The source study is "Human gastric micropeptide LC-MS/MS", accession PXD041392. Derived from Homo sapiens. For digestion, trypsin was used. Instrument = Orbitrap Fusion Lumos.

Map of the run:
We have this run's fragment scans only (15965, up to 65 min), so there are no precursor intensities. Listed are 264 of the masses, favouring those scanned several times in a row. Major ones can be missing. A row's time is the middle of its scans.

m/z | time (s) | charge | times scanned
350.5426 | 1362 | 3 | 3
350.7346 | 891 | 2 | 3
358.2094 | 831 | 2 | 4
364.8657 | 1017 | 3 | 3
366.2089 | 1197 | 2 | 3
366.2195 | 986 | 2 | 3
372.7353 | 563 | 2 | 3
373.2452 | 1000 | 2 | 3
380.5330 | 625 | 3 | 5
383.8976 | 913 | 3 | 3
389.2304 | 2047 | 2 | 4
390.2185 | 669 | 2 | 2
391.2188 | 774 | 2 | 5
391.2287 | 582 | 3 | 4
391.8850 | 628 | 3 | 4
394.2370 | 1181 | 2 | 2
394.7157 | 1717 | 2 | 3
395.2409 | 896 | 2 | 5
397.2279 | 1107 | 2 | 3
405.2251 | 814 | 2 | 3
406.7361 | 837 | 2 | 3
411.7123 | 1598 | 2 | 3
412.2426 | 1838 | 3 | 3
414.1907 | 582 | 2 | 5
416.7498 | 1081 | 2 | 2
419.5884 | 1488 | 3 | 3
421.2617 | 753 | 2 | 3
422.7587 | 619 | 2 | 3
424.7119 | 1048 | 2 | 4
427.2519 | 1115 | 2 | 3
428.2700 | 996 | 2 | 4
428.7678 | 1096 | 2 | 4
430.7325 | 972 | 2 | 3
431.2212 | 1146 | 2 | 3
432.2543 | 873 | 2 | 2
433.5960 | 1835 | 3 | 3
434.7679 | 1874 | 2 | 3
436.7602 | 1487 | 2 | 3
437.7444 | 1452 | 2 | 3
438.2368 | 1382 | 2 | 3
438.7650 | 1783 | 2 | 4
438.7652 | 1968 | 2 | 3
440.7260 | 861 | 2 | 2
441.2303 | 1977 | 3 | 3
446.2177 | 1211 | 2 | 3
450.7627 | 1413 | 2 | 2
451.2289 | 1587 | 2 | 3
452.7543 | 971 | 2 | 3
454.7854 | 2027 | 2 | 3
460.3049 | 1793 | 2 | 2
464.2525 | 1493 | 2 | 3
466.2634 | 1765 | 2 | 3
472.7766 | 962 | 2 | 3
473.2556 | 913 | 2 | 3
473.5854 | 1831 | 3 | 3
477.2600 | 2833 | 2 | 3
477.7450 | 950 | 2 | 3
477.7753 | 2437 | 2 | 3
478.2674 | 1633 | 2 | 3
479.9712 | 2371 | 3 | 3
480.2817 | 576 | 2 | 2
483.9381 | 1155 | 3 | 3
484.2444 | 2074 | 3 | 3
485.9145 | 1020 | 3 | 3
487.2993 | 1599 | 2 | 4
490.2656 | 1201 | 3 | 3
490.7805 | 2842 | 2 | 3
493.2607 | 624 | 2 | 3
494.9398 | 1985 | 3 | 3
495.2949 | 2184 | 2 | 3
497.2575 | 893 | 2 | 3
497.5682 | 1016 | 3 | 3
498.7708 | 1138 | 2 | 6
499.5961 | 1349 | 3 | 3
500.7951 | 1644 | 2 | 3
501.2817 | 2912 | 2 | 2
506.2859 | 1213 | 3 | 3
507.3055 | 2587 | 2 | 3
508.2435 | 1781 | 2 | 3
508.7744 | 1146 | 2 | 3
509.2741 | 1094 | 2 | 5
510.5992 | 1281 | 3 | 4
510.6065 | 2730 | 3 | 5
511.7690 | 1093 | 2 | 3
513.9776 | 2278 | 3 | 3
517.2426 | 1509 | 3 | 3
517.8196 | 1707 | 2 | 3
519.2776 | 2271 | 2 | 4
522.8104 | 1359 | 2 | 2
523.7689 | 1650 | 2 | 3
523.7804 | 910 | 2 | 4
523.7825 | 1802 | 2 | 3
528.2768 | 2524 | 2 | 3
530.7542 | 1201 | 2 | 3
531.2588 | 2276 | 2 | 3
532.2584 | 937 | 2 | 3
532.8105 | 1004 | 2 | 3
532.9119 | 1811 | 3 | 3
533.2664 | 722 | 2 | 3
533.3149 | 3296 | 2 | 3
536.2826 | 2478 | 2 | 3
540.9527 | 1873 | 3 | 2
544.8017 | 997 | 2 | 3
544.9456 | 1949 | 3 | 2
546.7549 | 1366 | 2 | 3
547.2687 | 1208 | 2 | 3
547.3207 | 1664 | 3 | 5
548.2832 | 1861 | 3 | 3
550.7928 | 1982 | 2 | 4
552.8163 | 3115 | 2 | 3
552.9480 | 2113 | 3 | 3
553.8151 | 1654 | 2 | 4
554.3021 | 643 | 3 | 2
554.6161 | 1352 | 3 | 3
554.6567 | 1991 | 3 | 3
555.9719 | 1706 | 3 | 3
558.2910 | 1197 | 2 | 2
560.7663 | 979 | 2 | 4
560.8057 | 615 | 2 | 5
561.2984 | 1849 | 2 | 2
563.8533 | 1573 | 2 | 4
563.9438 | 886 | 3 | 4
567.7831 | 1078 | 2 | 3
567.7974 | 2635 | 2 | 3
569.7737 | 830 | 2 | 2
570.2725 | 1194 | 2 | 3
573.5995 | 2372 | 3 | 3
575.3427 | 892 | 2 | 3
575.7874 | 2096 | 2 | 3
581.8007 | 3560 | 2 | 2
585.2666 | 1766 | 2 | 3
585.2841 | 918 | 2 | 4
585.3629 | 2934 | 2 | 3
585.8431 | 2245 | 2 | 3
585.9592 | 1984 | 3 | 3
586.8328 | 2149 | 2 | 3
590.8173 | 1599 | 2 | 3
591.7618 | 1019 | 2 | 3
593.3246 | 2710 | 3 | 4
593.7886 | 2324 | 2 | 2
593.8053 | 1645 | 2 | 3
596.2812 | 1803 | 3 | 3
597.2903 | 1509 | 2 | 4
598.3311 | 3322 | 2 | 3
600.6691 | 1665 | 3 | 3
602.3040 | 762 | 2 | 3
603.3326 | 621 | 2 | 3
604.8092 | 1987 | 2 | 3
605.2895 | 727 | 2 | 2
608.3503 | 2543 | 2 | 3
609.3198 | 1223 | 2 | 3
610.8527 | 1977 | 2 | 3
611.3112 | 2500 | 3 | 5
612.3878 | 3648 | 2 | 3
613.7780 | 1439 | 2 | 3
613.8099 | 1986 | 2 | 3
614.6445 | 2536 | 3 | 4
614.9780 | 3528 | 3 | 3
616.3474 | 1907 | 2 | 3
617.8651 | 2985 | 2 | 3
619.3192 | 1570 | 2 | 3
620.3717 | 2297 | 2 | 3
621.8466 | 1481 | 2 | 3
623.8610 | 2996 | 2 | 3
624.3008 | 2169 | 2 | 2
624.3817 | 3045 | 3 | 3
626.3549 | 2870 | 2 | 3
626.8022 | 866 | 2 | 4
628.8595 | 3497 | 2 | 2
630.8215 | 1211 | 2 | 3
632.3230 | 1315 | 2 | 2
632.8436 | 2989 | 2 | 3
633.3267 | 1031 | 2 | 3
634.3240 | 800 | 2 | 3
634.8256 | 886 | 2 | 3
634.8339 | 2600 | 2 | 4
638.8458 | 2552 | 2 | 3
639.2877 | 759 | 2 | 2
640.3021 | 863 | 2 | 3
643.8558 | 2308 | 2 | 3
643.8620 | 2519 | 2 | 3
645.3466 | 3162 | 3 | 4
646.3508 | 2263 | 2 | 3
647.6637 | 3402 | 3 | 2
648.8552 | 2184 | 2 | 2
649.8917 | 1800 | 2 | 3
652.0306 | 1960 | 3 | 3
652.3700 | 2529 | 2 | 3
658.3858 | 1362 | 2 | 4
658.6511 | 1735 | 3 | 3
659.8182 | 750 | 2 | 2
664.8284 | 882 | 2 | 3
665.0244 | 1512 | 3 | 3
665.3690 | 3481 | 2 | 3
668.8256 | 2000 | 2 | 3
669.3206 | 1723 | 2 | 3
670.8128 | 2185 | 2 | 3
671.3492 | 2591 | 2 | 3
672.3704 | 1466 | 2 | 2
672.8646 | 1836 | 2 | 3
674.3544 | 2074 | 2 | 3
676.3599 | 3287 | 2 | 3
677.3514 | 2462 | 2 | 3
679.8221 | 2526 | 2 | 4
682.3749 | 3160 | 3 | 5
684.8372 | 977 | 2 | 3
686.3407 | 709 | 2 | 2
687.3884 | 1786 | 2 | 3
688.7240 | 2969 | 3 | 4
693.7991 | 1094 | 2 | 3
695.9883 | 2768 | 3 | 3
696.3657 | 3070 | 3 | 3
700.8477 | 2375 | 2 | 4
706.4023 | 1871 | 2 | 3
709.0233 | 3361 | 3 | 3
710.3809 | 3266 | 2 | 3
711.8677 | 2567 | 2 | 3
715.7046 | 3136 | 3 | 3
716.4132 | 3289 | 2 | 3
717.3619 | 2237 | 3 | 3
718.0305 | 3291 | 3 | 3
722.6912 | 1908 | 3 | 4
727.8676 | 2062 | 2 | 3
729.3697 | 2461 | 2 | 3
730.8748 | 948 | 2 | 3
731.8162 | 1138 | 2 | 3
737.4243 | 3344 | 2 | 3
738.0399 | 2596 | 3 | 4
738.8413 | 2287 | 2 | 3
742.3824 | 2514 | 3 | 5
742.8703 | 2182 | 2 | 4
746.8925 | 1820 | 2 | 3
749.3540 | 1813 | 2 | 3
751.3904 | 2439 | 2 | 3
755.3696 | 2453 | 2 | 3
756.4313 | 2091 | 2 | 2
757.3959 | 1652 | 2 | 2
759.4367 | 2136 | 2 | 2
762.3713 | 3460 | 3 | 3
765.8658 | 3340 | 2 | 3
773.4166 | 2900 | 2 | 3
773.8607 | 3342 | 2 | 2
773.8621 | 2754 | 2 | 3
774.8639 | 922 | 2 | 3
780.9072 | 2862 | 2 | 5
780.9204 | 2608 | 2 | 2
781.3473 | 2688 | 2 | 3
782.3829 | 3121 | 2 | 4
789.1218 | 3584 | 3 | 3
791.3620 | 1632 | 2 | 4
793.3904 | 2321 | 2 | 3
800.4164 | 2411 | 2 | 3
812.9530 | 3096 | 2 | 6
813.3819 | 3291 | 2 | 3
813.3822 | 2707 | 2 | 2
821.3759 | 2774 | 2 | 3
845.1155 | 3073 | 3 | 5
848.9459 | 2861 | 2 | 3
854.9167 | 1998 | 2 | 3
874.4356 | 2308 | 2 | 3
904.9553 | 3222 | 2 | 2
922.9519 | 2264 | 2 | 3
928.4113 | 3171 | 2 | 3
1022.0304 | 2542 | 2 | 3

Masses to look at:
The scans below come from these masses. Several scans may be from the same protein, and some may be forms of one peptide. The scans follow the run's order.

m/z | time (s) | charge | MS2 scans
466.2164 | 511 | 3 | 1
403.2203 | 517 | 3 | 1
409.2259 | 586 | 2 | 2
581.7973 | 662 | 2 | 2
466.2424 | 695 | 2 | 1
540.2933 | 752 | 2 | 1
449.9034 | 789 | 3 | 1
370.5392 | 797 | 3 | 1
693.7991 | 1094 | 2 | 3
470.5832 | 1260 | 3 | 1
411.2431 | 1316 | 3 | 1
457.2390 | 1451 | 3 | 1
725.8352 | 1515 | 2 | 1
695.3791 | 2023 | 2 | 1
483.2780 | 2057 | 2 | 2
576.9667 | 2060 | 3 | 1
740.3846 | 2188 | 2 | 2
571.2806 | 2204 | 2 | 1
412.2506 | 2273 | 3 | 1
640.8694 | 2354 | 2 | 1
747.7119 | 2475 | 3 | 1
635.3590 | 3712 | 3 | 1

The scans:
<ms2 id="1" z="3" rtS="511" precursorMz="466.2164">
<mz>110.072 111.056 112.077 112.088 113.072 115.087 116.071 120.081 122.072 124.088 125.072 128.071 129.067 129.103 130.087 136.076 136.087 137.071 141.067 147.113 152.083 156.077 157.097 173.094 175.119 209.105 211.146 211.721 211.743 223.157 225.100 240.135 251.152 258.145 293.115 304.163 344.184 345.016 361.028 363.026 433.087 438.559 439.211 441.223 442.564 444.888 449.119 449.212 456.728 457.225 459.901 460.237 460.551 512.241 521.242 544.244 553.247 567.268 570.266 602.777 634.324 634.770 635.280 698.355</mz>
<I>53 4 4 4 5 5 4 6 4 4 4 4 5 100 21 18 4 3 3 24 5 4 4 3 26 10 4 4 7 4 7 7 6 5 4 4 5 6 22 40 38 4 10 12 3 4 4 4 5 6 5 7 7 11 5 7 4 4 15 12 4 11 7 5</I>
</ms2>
Potential peptides:
1. KYEM[Oxidation]MKEHER (about even, 60%)
2. KYEMM[Oxidation]KEHER (less likely, 35%)
Same sequence; the site is what is uncertain.
Fragment annotation under the best match: imm(H) = 110.072, y1 = 175.119, imm(Y) = 136.076, y4 = 570.266, y9-CH4SO++ = 602.777, y3 = 441.223, y9++ = 634.770, y8-H2O++ = 544.244, prec-NH3+++ = 460.551, y5 = 698.355, y8-CH4SO++ = 521.242, y2 = 304.163, imm(R-NH3) = 112.088, y8++ = 553.247, prec-CH4SO+++ = 444.888

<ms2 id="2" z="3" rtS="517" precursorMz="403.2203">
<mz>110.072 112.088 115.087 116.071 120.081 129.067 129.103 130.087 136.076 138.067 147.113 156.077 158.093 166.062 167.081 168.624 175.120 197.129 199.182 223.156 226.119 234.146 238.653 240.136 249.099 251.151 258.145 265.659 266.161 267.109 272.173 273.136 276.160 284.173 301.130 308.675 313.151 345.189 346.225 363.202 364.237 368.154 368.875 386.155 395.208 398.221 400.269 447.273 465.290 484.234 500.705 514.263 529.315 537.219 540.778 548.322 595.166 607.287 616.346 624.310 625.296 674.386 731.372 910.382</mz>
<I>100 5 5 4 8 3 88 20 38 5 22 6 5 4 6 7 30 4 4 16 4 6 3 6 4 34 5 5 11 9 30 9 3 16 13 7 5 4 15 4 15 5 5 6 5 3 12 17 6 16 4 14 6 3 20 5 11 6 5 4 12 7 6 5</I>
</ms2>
Potential peptides:
1. HLITTQTEHK (almost certain, 99%)
Fragment annotation: imm(H) = 110.072, y1-H2O = 129.103, b2 = 251.151, y1 = 147.113, y1-NH3 = 130.087, b4-H2O = 447.273, a2 = 223.156, y2 = 284.173, b3 = 364.237, b3-H2O = 346.225, y4 = 514.263, y5-NH3 = 625.296, y2-H2O = 266.161, b4 = 465.290, b5-H2O = 548.322, y3-H2O = 395.208, y5-NH3++ = 313.151, y5-H2O = 624.310, b7++ = 398.221

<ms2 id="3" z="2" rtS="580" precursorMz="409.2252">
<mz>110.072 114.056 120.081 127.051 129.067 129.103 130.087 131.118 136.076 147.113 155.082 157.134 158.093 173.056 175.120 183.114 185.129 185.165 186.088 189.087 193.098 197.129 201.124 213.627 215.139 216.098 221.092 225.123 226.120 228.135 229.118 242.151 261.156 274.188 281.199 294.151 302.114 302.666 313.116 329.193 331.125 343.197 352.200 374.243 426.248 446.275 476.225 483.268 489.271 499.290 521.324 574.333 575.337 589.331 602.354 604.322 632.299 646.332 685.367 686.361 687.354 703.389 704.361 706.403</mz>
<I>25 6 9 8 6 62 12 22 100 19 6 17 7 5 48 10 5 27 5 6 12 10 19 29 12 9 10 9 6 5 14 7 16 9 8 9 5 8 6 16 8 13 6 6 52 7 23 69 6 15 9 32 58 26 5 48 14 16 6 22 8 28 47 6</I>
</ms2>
Potential peptides:
1. IDTNLNK (highly likely, 85%)
Fragment annotation: y1-H2O = 129.103, y6 = 704.361, y5 = 589.331, a2 = 201.124, y1 = 147.113, y2 = 261.156, b2 = 229.118, y1-NH3 = 130.087, y3 = 374.243

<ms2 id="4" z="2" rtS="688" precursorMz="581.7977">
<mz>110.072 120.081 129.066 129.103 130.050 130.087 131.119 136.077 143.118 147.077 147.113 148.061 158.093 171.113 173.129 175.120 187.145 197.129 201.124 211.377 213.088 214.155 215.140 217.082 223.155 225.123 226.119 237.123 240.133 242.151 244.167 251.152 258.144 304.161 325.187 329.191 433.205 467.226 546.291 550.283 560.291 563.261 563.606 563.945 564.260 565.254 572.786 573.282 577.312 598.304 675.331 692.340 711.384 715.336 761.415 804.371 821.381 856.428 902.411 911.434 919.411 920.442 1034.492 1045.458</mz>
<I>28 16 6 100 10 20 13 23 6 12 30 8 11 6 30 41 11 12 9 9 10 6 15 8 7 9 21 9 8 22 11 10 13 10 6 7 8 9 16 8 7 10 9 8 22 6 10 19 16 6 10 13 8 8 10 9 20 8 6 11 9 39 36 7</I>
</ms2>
Potential peptides:
1. KNVEDFTGPR (almost certain, 99%)
Fragment annotation: y1 = 175.120, y8 = 920.442, y9 = 1034.492, b2-NH3 = 226.119, y7 = 821.381, prec-NH3++ = 573.282, y5 = 577.312, imm(F) = 120.081, y6 = 692.340, y1-NH3 = 158.093, prec-H2O++ = 572.786, b6-H2O = 715.336, y5-NH3 = 560.291, y3 = 329.191, b3-NH3 = 325.187

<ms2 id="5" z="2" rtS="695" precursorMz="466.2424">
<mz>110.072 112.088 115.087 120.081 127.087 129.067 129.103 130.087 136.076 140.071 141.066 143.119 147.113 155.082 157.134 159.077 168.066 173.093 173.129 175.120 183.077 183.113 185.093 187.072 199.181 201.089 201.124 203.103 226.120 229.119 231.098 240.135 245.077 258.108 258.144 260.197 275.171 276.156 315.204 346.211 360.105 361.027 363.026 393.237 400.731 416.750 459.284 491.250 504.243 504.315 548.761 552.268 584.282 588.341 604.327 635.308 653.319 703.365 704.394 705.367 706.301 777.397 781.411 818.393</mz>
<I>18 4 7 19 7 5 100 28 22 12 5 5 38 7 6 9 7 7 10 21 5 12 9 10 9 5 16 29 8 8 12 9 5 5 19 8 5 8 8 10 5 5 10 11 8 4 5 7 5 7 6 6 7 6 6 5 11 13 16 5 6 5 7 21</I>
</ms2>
Potential peptides:
1. LDDEIAQK (almost certain, 99%)
Fragment annotation: y1-H2O = 129.103, y1 = 147.113, y1-NH3 = 130.087, y7 = 818.393, y2-NH3 = 258.144, a2 = 201.124, y6 = 703.365, y3 = 346.211, b2 = 229.119, y5 = 588.341, internal-DDE = 360.105, y2 = 275.171

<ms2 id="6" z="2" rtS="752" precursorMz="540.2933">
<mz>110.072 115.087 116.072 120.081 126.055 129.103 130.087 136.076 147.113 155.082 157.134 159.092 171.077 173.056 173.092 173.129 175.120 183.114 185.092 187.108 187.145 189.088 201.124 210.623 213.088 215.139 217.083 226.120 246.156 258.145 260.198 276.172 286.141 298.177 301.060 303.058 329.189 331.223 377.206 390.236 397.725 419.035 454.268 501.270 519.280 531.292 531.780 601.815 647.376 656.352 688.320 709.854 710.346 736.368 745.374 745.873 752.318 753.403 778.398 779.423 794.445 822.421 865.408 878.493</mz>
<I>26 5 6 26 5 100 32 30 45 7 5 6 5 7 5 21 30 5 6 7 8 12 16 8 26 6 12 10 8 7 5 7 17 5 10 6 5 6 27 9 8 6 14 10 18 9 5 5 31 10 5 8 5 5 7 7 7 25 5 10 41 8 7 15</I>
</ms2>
Potential peptides:
1. GDIFKEGSVK (almost certain, 99%)
Fragment annotation: y1-H2O = 129.103, y1 = 147.113, y7 = 794.445, y1-NH3 = 130.087, y6 = 647.376, imm(F) = 120.081, y5 = 519.280, b3 = 286.141, y8++ = 454.268, y5-H2O = 501.270, y4 = 390.236, prec-H2O++ = 531.292, y7++ = 397.725, b2 = 173.056, a3 = 258.145, prec-NH3++ = 531.780

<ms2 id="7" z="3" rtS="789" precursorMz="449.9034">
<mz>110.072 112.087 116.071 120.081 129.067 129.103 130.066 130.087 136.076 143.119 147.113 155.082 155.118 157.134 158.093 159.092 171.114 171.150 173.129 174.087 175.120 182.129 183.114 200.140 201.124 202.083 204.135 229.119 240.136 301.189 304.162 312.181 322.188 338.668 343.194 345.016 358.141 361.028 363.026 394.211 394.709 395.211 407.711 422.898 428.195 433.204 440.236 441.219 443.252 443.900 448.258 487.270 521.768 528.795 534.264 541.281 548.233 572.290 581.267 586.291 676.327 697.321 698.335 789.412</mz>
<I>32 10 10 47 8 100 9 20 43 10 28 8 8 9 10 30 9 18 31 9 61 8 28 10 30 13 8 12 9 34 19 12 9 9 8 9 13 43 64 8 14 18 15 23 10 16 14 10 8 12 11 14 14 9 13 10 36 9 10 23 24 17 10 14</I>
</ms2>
Potential peptides:
1. QVM[Oxidation]ALLKDEER (almost certain, 99%)
Fragment annotation: y1 = 175.120, y4 = 548.233, y5 = 676.327, y2 = 304.162, y6++ = 395.211, y3 = 433.204, y6 = 789.412, y8++ = 487.270, b3-NH3 = 358.141, prec-H2O+++ = 443.900, b5-H2O = 541.281, a2 = 200.140, imm(R-NH3) = 112.087, b4-H2O = 428.195, y1-NH3 = 158.093, y5++ = 338.668

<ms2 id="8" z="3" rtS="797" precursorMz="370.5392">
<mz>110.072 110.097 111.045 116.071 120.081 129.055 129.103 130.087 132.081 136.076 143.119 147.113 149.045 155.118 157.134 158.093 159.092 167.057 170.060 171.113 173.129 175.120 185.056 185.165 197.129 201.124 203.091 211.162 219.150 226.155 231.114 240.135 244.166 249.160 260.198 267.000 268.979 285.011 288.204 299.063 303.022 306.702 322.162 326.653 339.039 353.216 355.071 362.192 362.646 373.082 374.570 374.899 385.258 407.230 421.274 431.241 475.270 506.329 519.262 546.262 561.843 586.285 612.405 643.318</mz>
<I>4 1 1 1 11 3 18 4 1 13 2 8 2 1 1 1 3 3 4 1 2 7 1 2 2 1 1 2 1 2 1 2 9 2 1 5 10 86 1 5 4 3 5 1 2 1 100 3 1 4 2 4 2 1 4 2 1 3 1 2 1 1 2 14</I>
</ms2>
Potential peptides:
1. LKQFDAYPK (highly likely, 90%)
Fragment annotation: y1-H2O = 129.103, imm(Y) = 136.076, imm(F) = 120.081, y2 = 244.166, y1 = 147.113, y1-NH3 = 130.087, y2-H2O = 226.155, y3 = 407.230, b3-NH3 = 353.216

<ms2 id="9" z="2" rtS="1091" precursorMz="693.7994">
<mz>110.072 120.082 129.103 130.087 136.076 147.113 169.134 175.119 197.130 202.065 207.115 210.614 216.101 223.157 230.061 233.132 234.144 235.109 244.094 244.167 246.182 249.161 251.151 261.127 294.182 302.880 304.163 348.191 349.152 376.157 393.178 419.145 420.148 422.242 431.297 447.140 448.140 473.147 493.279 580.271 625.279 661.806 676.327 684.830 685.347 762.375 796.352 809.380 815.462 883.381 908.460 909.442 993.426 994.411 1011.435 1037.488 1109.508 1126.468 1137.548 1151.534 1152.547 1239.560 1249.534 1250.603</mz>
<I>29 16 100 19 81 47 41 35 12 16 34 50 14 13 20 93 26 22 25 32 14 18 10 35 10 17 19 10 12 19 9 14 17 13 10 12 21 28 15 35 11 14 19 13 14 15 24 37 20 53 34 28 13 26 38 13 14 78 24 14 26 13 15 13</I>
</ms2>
Potential peptides:
1. M[Oxidation]LDQSTDFEER (almost certain, 99%)
Fragment annotation: a2 = 233.132, y9 = 1126.468, y7 = 883.381, y8 = 1011.435, y1 = 175.119, b2 = 261.127, y4 = 580.271, y8-NH3 = 994.411, y6 = 796.352, b3 = 376.157, y2 = 304.163, imm(F) = 120.082, y10 = 1239.560, y8-H2O = 993.426, b2-CH4SO = 197.130
Probably mixed in: YANEVNSDAGAFK [z=2] - y1 = 147.113, b2 = 235.109, y2 = 294.182, b3 = 349.152, y4 = 422.242, y5 = 493.279, y8 = 809.380, y10 = 1037.488, y11 = 1151.534

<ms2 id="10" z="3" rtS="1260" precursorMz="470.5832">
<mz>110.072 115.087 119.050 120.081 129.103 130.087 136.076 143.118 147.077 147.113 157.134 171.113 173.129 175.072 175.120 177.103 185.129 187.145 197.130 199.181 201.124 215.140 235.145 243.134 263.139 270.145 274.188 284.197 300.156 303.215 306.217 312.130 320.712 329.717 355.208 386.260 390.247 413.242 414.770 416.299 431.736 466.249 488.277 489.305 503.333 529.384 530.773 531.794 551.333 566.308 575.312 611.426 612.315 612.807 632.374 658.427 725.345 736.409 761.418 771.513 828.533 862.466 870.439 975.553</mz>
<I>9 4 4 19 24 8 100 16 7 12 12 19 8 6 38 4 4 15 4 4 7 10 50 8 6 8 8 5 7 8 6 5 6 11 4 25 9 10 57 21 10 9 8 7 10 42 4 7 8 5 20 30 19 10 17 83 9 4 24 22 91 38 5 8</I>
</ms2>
Potential peptides:
1. KDESYEELLRK (almost certain, 99%)
Fragment annotation: imm(Y) = 136.076, y5 = 658.427, y4 = 529.384, y1-H2O = 129.103, y3 = 416.299, y1 = 147.113, y5++ = 329.717, y2 = 303.215, y1-NH3 = 130.087, y5-H2O++ = 320.712

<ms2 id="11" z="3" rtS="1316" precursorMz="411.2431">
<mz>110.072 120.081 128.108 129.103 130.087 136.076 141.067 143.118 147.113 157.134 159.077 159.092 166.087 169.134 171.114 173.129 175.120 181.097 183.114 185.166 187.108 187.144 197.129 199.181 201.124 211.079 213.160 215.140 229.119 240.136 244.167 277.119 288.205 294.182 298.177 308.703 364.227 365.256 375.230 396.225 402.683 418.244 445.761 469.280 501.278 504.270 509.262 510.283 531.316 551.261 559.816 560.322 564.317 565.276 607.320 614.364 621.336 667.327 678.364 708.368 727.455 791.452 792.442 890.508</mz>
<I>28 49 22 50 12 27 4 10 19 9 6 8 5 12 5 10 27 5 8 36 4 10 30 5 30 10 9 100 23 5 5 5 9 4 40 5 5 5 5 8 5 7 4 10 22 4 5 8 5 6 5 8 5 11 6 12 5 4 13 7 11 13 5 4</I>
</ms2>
Potential peptides:
1. IVEVLLM[Oxidation]KDR (almost certain, 99%)
Fragment annotation: a2 = 185.166, y1 = 175.120, y8-H2O++ = 501.278, y6 = 791.452, y5 = 678.364, y5-CH4SO = 614.364, y4 = 565.276, b2 = 213.160, y8++ = 510.283, y6++ = 396.225, y3 = 418.244, y6-CH4SO++ = 364.227, y9++ = 559.816, y7++ = 445.761, y7 = 890.508

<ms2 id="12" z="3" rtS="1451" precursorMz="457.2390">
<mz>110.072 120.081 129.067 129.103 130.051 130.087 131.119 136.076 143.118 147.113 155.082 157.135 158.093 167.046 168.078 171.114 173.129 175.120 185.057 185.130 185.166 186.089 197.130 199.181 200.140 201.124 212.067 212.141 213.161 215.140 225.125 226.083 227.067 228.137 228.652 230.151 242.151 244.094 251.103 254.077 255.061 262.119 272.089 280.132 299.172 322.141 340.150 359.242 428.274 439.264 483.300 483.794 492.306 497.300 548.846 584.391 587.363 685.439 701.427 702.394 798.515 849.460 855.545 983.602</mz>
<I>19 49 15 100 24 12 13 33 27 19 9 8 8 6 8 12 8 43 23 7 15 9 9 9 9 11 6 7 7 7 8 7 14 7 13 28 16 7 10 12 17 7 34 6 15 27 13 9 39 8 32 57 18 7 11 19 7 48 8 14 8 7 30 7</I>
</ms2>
Potential peptides: unassigned

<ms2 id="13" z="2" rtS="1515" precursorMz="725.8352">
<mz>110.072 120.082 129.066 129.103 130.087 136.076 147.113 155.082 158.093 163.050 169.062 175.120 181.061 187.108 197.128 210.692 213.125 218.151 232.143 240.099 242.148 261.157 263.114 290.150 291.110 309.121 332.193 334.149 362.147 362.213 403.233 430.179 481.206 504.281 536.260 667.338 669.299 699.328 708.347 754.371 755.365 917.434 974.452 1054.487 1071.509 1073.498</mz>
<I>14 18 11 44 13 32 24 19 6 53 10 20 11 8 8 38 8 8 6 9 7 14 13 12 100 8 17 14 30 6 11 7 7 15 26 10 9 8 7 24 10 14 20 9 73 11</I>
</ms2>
Potential peptides: unidentified

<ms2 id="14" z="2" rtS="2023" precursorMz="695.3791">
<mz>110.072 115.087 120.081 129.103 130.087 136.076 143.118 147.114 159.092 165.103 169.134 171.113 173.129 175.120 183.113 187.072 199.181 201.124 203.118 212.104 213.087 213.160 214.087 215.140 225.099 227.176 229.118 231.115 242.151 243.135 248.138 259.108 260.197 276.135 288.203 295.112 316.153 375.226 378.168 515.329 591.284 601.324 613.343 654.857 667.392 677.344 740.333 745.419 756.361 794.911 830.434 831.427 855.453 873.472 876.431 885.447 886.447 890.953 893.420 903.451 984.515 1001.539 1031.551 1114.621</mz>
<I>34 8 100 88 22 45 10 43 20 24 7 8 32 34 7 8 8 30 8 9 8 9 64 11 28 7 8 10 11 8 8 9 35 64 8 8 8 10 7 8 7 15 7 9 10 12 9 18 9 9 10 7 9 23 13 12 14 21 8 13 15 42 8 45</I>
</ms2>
Potential peptides:
1. FQIQQTENIIR (almost certain, 99%)
Fragment annotation: imm(F) = 120.081, b2 = 276.135, y9 = 1114.621, y8 = 1001.539, y1 = 175.120, y7 = 873.472, y6 = 745.419, y8-NH3 = 984.515, b2-NH3 = 259.108, y2 = 288.203, y4 = 515.329, a2 = 248.138

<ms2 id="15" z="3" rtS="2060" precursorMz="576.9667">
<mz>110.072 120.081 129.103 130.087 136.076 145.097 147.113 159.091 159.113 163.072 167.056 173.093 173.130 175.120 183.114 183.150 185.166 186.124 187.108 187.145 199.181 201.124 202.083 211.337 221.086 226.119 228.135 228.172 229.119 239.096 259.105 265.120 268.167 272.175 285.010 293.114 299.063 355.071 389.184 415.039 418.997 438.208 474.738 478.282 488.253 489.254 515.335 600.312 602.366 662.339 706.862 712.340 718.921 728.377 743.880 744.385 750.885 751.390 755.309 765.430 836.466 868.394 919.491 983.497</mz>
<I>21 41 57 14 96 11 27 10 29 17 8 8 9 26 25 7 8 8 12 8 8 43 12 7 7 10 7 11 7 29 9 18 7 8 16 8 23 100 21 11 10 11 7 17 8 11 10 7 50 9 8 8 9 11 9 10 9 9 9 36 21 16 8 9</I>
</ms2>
Potential peptides:
1. EVNKFQM[Oxidation]AYSNLLR (almost certain, 99%)
Fragment annotation: imm(Y) = 136.076, y5 = 602.366, a2 = 201.124, imm(F) = 120.081, y6 = 765.430, y1 = 175.120, y7 = 836.466, b6-H2O = 728.377, b7-H2O++ = 438.208, y4 = 515.335, y8 = 983.497, y12++ iso1 = 751.390, y12++ = 750.885, b12-H2O++ = 712.340, b5-H2O = 600.312, b2 = 229.119

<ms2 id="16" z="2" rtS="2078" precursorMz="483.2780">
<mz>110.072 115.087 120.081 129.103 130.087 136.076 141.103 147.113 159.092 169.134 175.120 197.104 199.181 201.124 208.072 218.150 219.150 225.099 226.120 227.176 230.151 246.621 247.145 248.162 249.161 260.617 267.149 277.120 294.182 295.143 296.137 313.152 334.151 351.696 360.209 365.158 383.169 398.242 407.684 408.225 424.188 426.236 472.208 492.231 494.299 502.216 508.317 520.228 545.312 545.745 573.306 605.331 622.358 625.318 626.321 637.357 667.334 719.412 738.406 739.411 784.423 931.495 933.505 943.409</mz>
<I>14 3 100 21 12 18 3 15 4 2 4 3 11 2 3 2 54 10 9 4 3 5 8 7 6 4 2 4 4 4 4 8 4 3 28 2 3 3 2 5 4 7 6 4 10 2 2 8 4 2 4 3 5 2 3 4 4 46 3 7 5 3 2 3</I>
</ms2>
Potential peptides:
1. FVPQSLFK (almost certain, 99%)
Fragment annotation: imm(F) = 120.081, a2 = 219.150, y6 = 719.412, y6++ = 360.209, y1-H2O = 129.103, y1 = 147.113, y1-NH3 = 130.087, y4 = 494.299, internal-PQ = 226.120, internal-PQS = 313.152, b2 = 247.145, internal-PQSL = 426.236, y5 = 622.358, internal-PQS-H2O = 295.143, y2 = 294.182, internal-PQSLF = 573.306, y6-NH3++ = 351.696, y5-NH3 = 605.331, internal-SL = 201.124
Probably mixed in: SHSAHFFEFLTK [z=3] - b2 = 225.099, y2 = 248.162, b4 = 383.169, y4 = 508.317, b5 = 520.228, y5 = 637.357, y6 = 784.423, y7 = 931.495, b8 = 943.409

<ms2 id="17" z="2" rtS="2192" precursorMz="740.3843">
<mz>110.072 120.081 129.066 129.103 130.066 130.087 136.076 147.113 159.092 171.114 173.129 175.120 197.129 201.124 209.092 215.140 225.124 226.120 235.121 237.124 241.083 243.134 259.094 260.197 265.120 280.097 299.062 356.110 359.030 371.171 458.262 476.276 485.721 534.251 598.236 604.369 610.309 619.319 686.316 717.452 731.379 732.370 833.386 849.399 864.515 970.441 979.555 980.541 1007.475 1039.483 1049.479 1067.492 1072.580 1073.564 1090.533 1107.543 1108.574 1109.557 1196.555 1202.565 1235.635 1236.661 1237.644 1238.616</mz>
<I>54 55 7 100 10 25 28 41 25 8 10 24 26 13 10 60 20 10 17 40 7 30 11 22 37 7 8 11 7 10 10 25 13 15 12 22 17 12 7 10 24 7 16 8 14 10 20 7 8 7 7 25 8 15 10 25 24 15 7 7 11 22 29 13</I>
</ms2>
Potential peptides:
1. ELEEDFIKSELK (almost certain, 99%)
Fragment annotation: y1-H2O = 129.103, a2 = 215.140, imm(F) = 120.081, y1 = 147.113, b2 = 243.134, y10 = 1237.644, y1-NH3 = 130.087, y4 = 476.276, y9 = 1108.574, prec-H2O++ = 731.379, y2 = 260.197, y5 = 604.369, b2-H2O = 225.124, y8 = 979.555, y10-H2O++ = 610.309, y7 = 864.515, y10++ = 619.319, b5-H2O = 598.236, y6 = 717.452, y4-H2O = 458.262, b10-H2O = 1202.565

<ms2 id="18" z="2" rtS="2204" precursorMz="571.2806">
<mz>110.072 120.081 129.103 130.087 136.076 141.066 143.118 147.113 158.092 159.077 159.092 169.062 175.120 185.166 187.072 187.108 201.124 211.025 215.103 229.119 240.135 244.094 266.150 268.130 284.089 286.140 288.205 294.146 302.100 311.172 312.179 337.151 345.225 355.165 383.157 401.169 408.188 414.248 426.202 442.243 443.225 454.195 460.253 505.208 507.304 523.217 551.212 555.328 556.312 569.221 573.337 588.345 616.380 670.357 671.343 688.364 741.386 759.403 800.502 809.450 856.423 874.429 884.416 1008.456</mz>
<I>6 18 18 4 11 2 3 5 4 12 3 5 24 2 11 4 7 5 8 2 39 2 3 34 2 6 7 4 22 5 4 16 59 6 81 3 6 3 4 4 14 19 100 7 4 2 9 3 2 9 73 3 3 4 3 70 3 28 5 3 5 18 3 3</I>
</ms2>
Potential peptides:
1. EGDVTASHGLR (highly likely, 90%)
Fragment annotation: b4-H2O = 383.157, y3 = 345.225, y1 = 175.120, b3 = 302.100, a2 = 159.077, b2 = 187.072, y2 = 288.205, imm(H) = 110.072, b2-H2O = 169.062, y1-NH3 = 158.092, b4 = 401.169, b3-H2O = 284.089

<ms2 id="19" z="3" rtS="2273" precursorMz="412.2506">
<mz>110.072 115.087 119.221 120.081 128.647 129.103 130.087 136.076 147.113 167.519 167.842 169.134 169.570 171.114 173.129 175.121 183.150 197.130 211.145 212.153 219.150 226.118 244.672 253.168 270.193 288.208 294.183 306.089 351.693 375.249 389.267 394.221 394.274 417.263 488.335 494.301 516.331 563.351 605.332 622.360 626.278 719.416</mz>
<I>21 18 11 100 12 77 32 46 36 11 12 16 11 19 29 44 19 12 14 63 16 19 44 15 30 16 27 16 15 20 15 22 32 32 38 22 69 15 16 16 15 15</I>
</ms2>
Compared with scan 16, the neutral mass is about 269.19 Da heavier. The peaks in common include that scan's y1, y2, y4, y5 and y6. Shifted by that mass: scan 16's b2 to 516.331 (b4 here).
Potential peptides:
1. LRFVPQSLFK (almost certain, 99%)
Fragment annotation: imm(F) = 120.081, y1-H2O = 129.103, b4 = 516.331, a4 = 488.335, y1 = 147.113, y1-NH3 = 130.087, b3 = 417.263, b2 = 270.193, y2 = 294.183, y4 = 494.301, y5-NH3 = 605.332, y5 = 622.360, b2-NH3 = 253.168, y6-NH3++ = 351.693, y6 = 719.416, a3 = 389.267

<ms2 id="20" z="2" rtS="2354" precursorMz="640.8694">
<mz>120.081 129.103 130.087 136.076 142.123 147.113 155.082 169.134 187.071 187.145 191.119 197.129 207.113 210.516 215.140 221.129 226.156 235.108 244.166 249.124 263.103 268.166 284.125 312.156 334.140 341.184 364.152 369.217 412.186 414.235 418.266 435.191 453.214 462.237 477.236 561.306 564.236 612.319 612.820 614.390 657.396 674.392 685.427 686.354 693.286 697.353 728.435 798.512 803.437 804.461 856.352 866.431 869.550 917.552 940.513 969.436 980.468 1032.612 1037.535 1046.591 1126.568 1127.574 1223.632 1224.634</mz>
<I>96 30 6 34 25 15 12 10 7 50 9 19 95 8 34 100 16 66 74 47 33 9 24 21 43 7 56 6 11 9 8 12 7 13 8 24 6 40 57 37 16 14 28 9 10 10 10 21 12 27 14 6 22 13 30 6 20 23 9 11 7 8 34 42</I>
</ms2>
Potential peptides:
1. TFYALAPVATVK (almost certain, 99%)
Fragment annotation: a2 = 221.129, imm(F) = 120.081, b2 = 249.124, y6 = 614.390, imm(Y) = 136.076, y1-H2O = 129.103, y7 = 685.427, y10 = 1032.612, y9 = 869.550, y8 = 798.512, y1 = 147.113, b3 = 412.186, internal-APV = 268.166, y4 = 418.266, internal-PVAT = 369.217, y1-NH3 = 130.087

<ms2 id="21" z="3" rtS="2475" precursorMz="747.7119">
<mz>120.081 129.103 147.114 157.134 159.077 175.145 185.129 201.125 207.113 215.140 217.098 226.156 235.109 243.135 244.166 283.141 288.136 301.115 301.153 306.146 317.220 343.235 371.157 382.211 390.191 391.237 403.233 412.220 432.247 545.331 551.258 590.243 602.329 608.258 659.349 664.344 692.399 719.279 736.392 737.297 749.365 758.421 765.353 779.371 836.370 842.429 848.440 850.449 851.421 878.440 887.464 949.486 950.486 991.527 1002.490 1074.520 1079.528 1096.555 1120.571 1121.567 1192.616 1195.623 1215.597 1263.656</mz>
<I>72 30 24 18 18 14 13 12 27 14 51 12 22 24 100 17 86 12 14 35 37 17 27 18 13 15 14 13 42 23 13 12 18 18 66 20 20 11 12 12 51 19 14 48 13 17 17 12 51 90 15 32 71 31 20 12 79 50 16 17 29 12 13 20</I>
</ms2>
Potential peptides:
1. YEPIFLDIFQNPYEEPPK picked at isotope +2 (about even, 45%)
Fragment annotation: y2 = 244.166, b7 = 878.440, imm(F) = 120.081, b8 = 991.527, y1-H2O = 129.103, y1 = 147.114, b9-H2O iso1 = 1121.567, b9-H2O = 1120.571, y9++ = 551.258, y2-H2O = 226.156

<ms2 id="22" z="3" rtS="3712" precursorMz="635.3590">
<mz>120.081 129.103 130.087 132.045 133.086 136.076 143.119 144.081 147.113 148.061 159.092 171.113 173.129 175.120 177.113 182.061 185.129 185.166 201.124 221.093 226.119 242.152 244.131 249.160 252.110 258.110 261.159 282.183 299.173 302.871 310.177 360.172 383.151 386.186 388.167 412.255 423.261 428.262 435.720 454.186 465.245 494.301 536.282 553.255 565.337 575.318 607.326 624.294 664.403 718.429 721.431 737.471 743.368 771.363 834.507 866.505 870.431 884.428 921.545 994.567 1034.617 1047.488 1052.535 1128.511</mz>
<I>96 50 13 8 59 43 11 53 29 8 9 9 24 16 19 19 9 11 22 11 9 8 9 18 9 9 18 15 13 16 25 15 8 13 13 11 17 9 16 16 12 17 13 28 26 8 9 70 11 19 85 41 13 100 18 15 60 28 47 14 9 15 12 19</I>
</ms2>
Potential peptides:
1. NHMAVAFVLSLGVAALYK (almost certain, 99%)
Fragment annotation: b7 = 771.363, imm(F) = 120.081, y7 = 721.431, b6 = 624.294, b8 = 870.431, y1-H2O = 129.103, y9 = 921.545, imm(Y) = 136.076, y1 = 147.113, b5 = 553.255, y5 = 565.337, y2 = 310.177, internal-LS-CO = 173.129, internal-LS = 201.124, y8 = 834.507, y3 = 423.261, y4 = 494.301, b8++ = 435.720, b4 = 454.186, internal-GVAA = 299.173, a7 = 743.368, y1-NH3 = 130.087, b7++ = 386.186, b10-H2O = 1052.535, y6 = 664.403, internal-AV-CO = 143.119, b2 = 252.110, internal-AL = 185.129, internal-AV = 171.113, y10 = 1034.617, internal-AVA = 242.152, b3 = 383.151

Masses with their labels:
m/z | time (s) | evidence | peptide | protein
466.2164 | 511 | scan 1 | KYEM[Oxidation]MKEHER (site uncertain) | NUCB2
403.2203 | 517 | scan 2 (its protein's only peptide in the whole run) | HLITTQTEHK | NFS1 (rests on one peptide)
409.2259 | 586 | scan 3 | IDTNLNK | SDHB
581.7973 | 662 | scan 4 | KNVEDFTGPR | SPCS3
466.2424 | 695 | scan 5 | LDDEIAQK | MYH11
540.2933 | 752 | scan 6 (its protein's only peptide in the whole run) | GDIFKEGSVK | CD2AP (rests on one peptide)
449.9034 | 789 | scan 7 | QVM[Oxidation]ALLKDEER | EPN3
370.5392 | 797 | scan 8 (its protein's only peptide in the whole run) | LKQFDAYPK | ERGIC3 (rests on one peptide)
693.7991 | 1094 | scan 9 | M[Oxidation]LDQSTDFEER | SMTN
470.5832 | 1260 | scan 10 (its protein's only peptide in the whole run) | KDESYEELLRK | TTN (rests on one peptide)
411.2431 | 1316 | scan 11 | IVEVLLM[Oxidation]KDR | RBMX (or a close relative)
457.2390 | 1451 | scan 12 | unknown | -
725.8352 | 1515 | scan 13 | unknown | -
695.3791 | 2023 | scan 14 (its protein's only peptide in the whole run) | FQIQQTENIIR | SYNE1 (rests on one peptide)
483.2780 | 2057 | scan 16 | FVPQSLFK | LIPF
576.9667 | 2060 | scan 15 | EVNKFQM[Oxidation]AYSNLLR | SRP14
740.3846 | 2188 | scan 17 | ELEEDFIKSELK | COTL1
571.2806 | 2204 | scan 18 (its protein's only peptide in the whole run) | EGDVTASHGLR | FRY (rests on one peptide)
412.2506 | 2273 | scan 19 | LRFVPQSLFK | LIPF
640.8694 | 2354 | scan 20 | TFYALAPVATVK | LIPF
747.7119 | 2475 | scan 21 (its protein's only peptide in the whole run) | YEPIFLDIFQNPYEEPPK picked at isotope +2 (only a guess) | RBL1, if the peptide is right (rests on one peptide)
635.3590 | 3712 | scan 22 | NHMAVAFVLSLGVAALYK | COX6C

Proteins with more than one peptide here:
- Scans 16, 19 and 20: 3 peptides of Gastric triacylglycerol lipase (LIPF, P07098). These scans cover residues 194-205 and 214-223 of its 398 residues.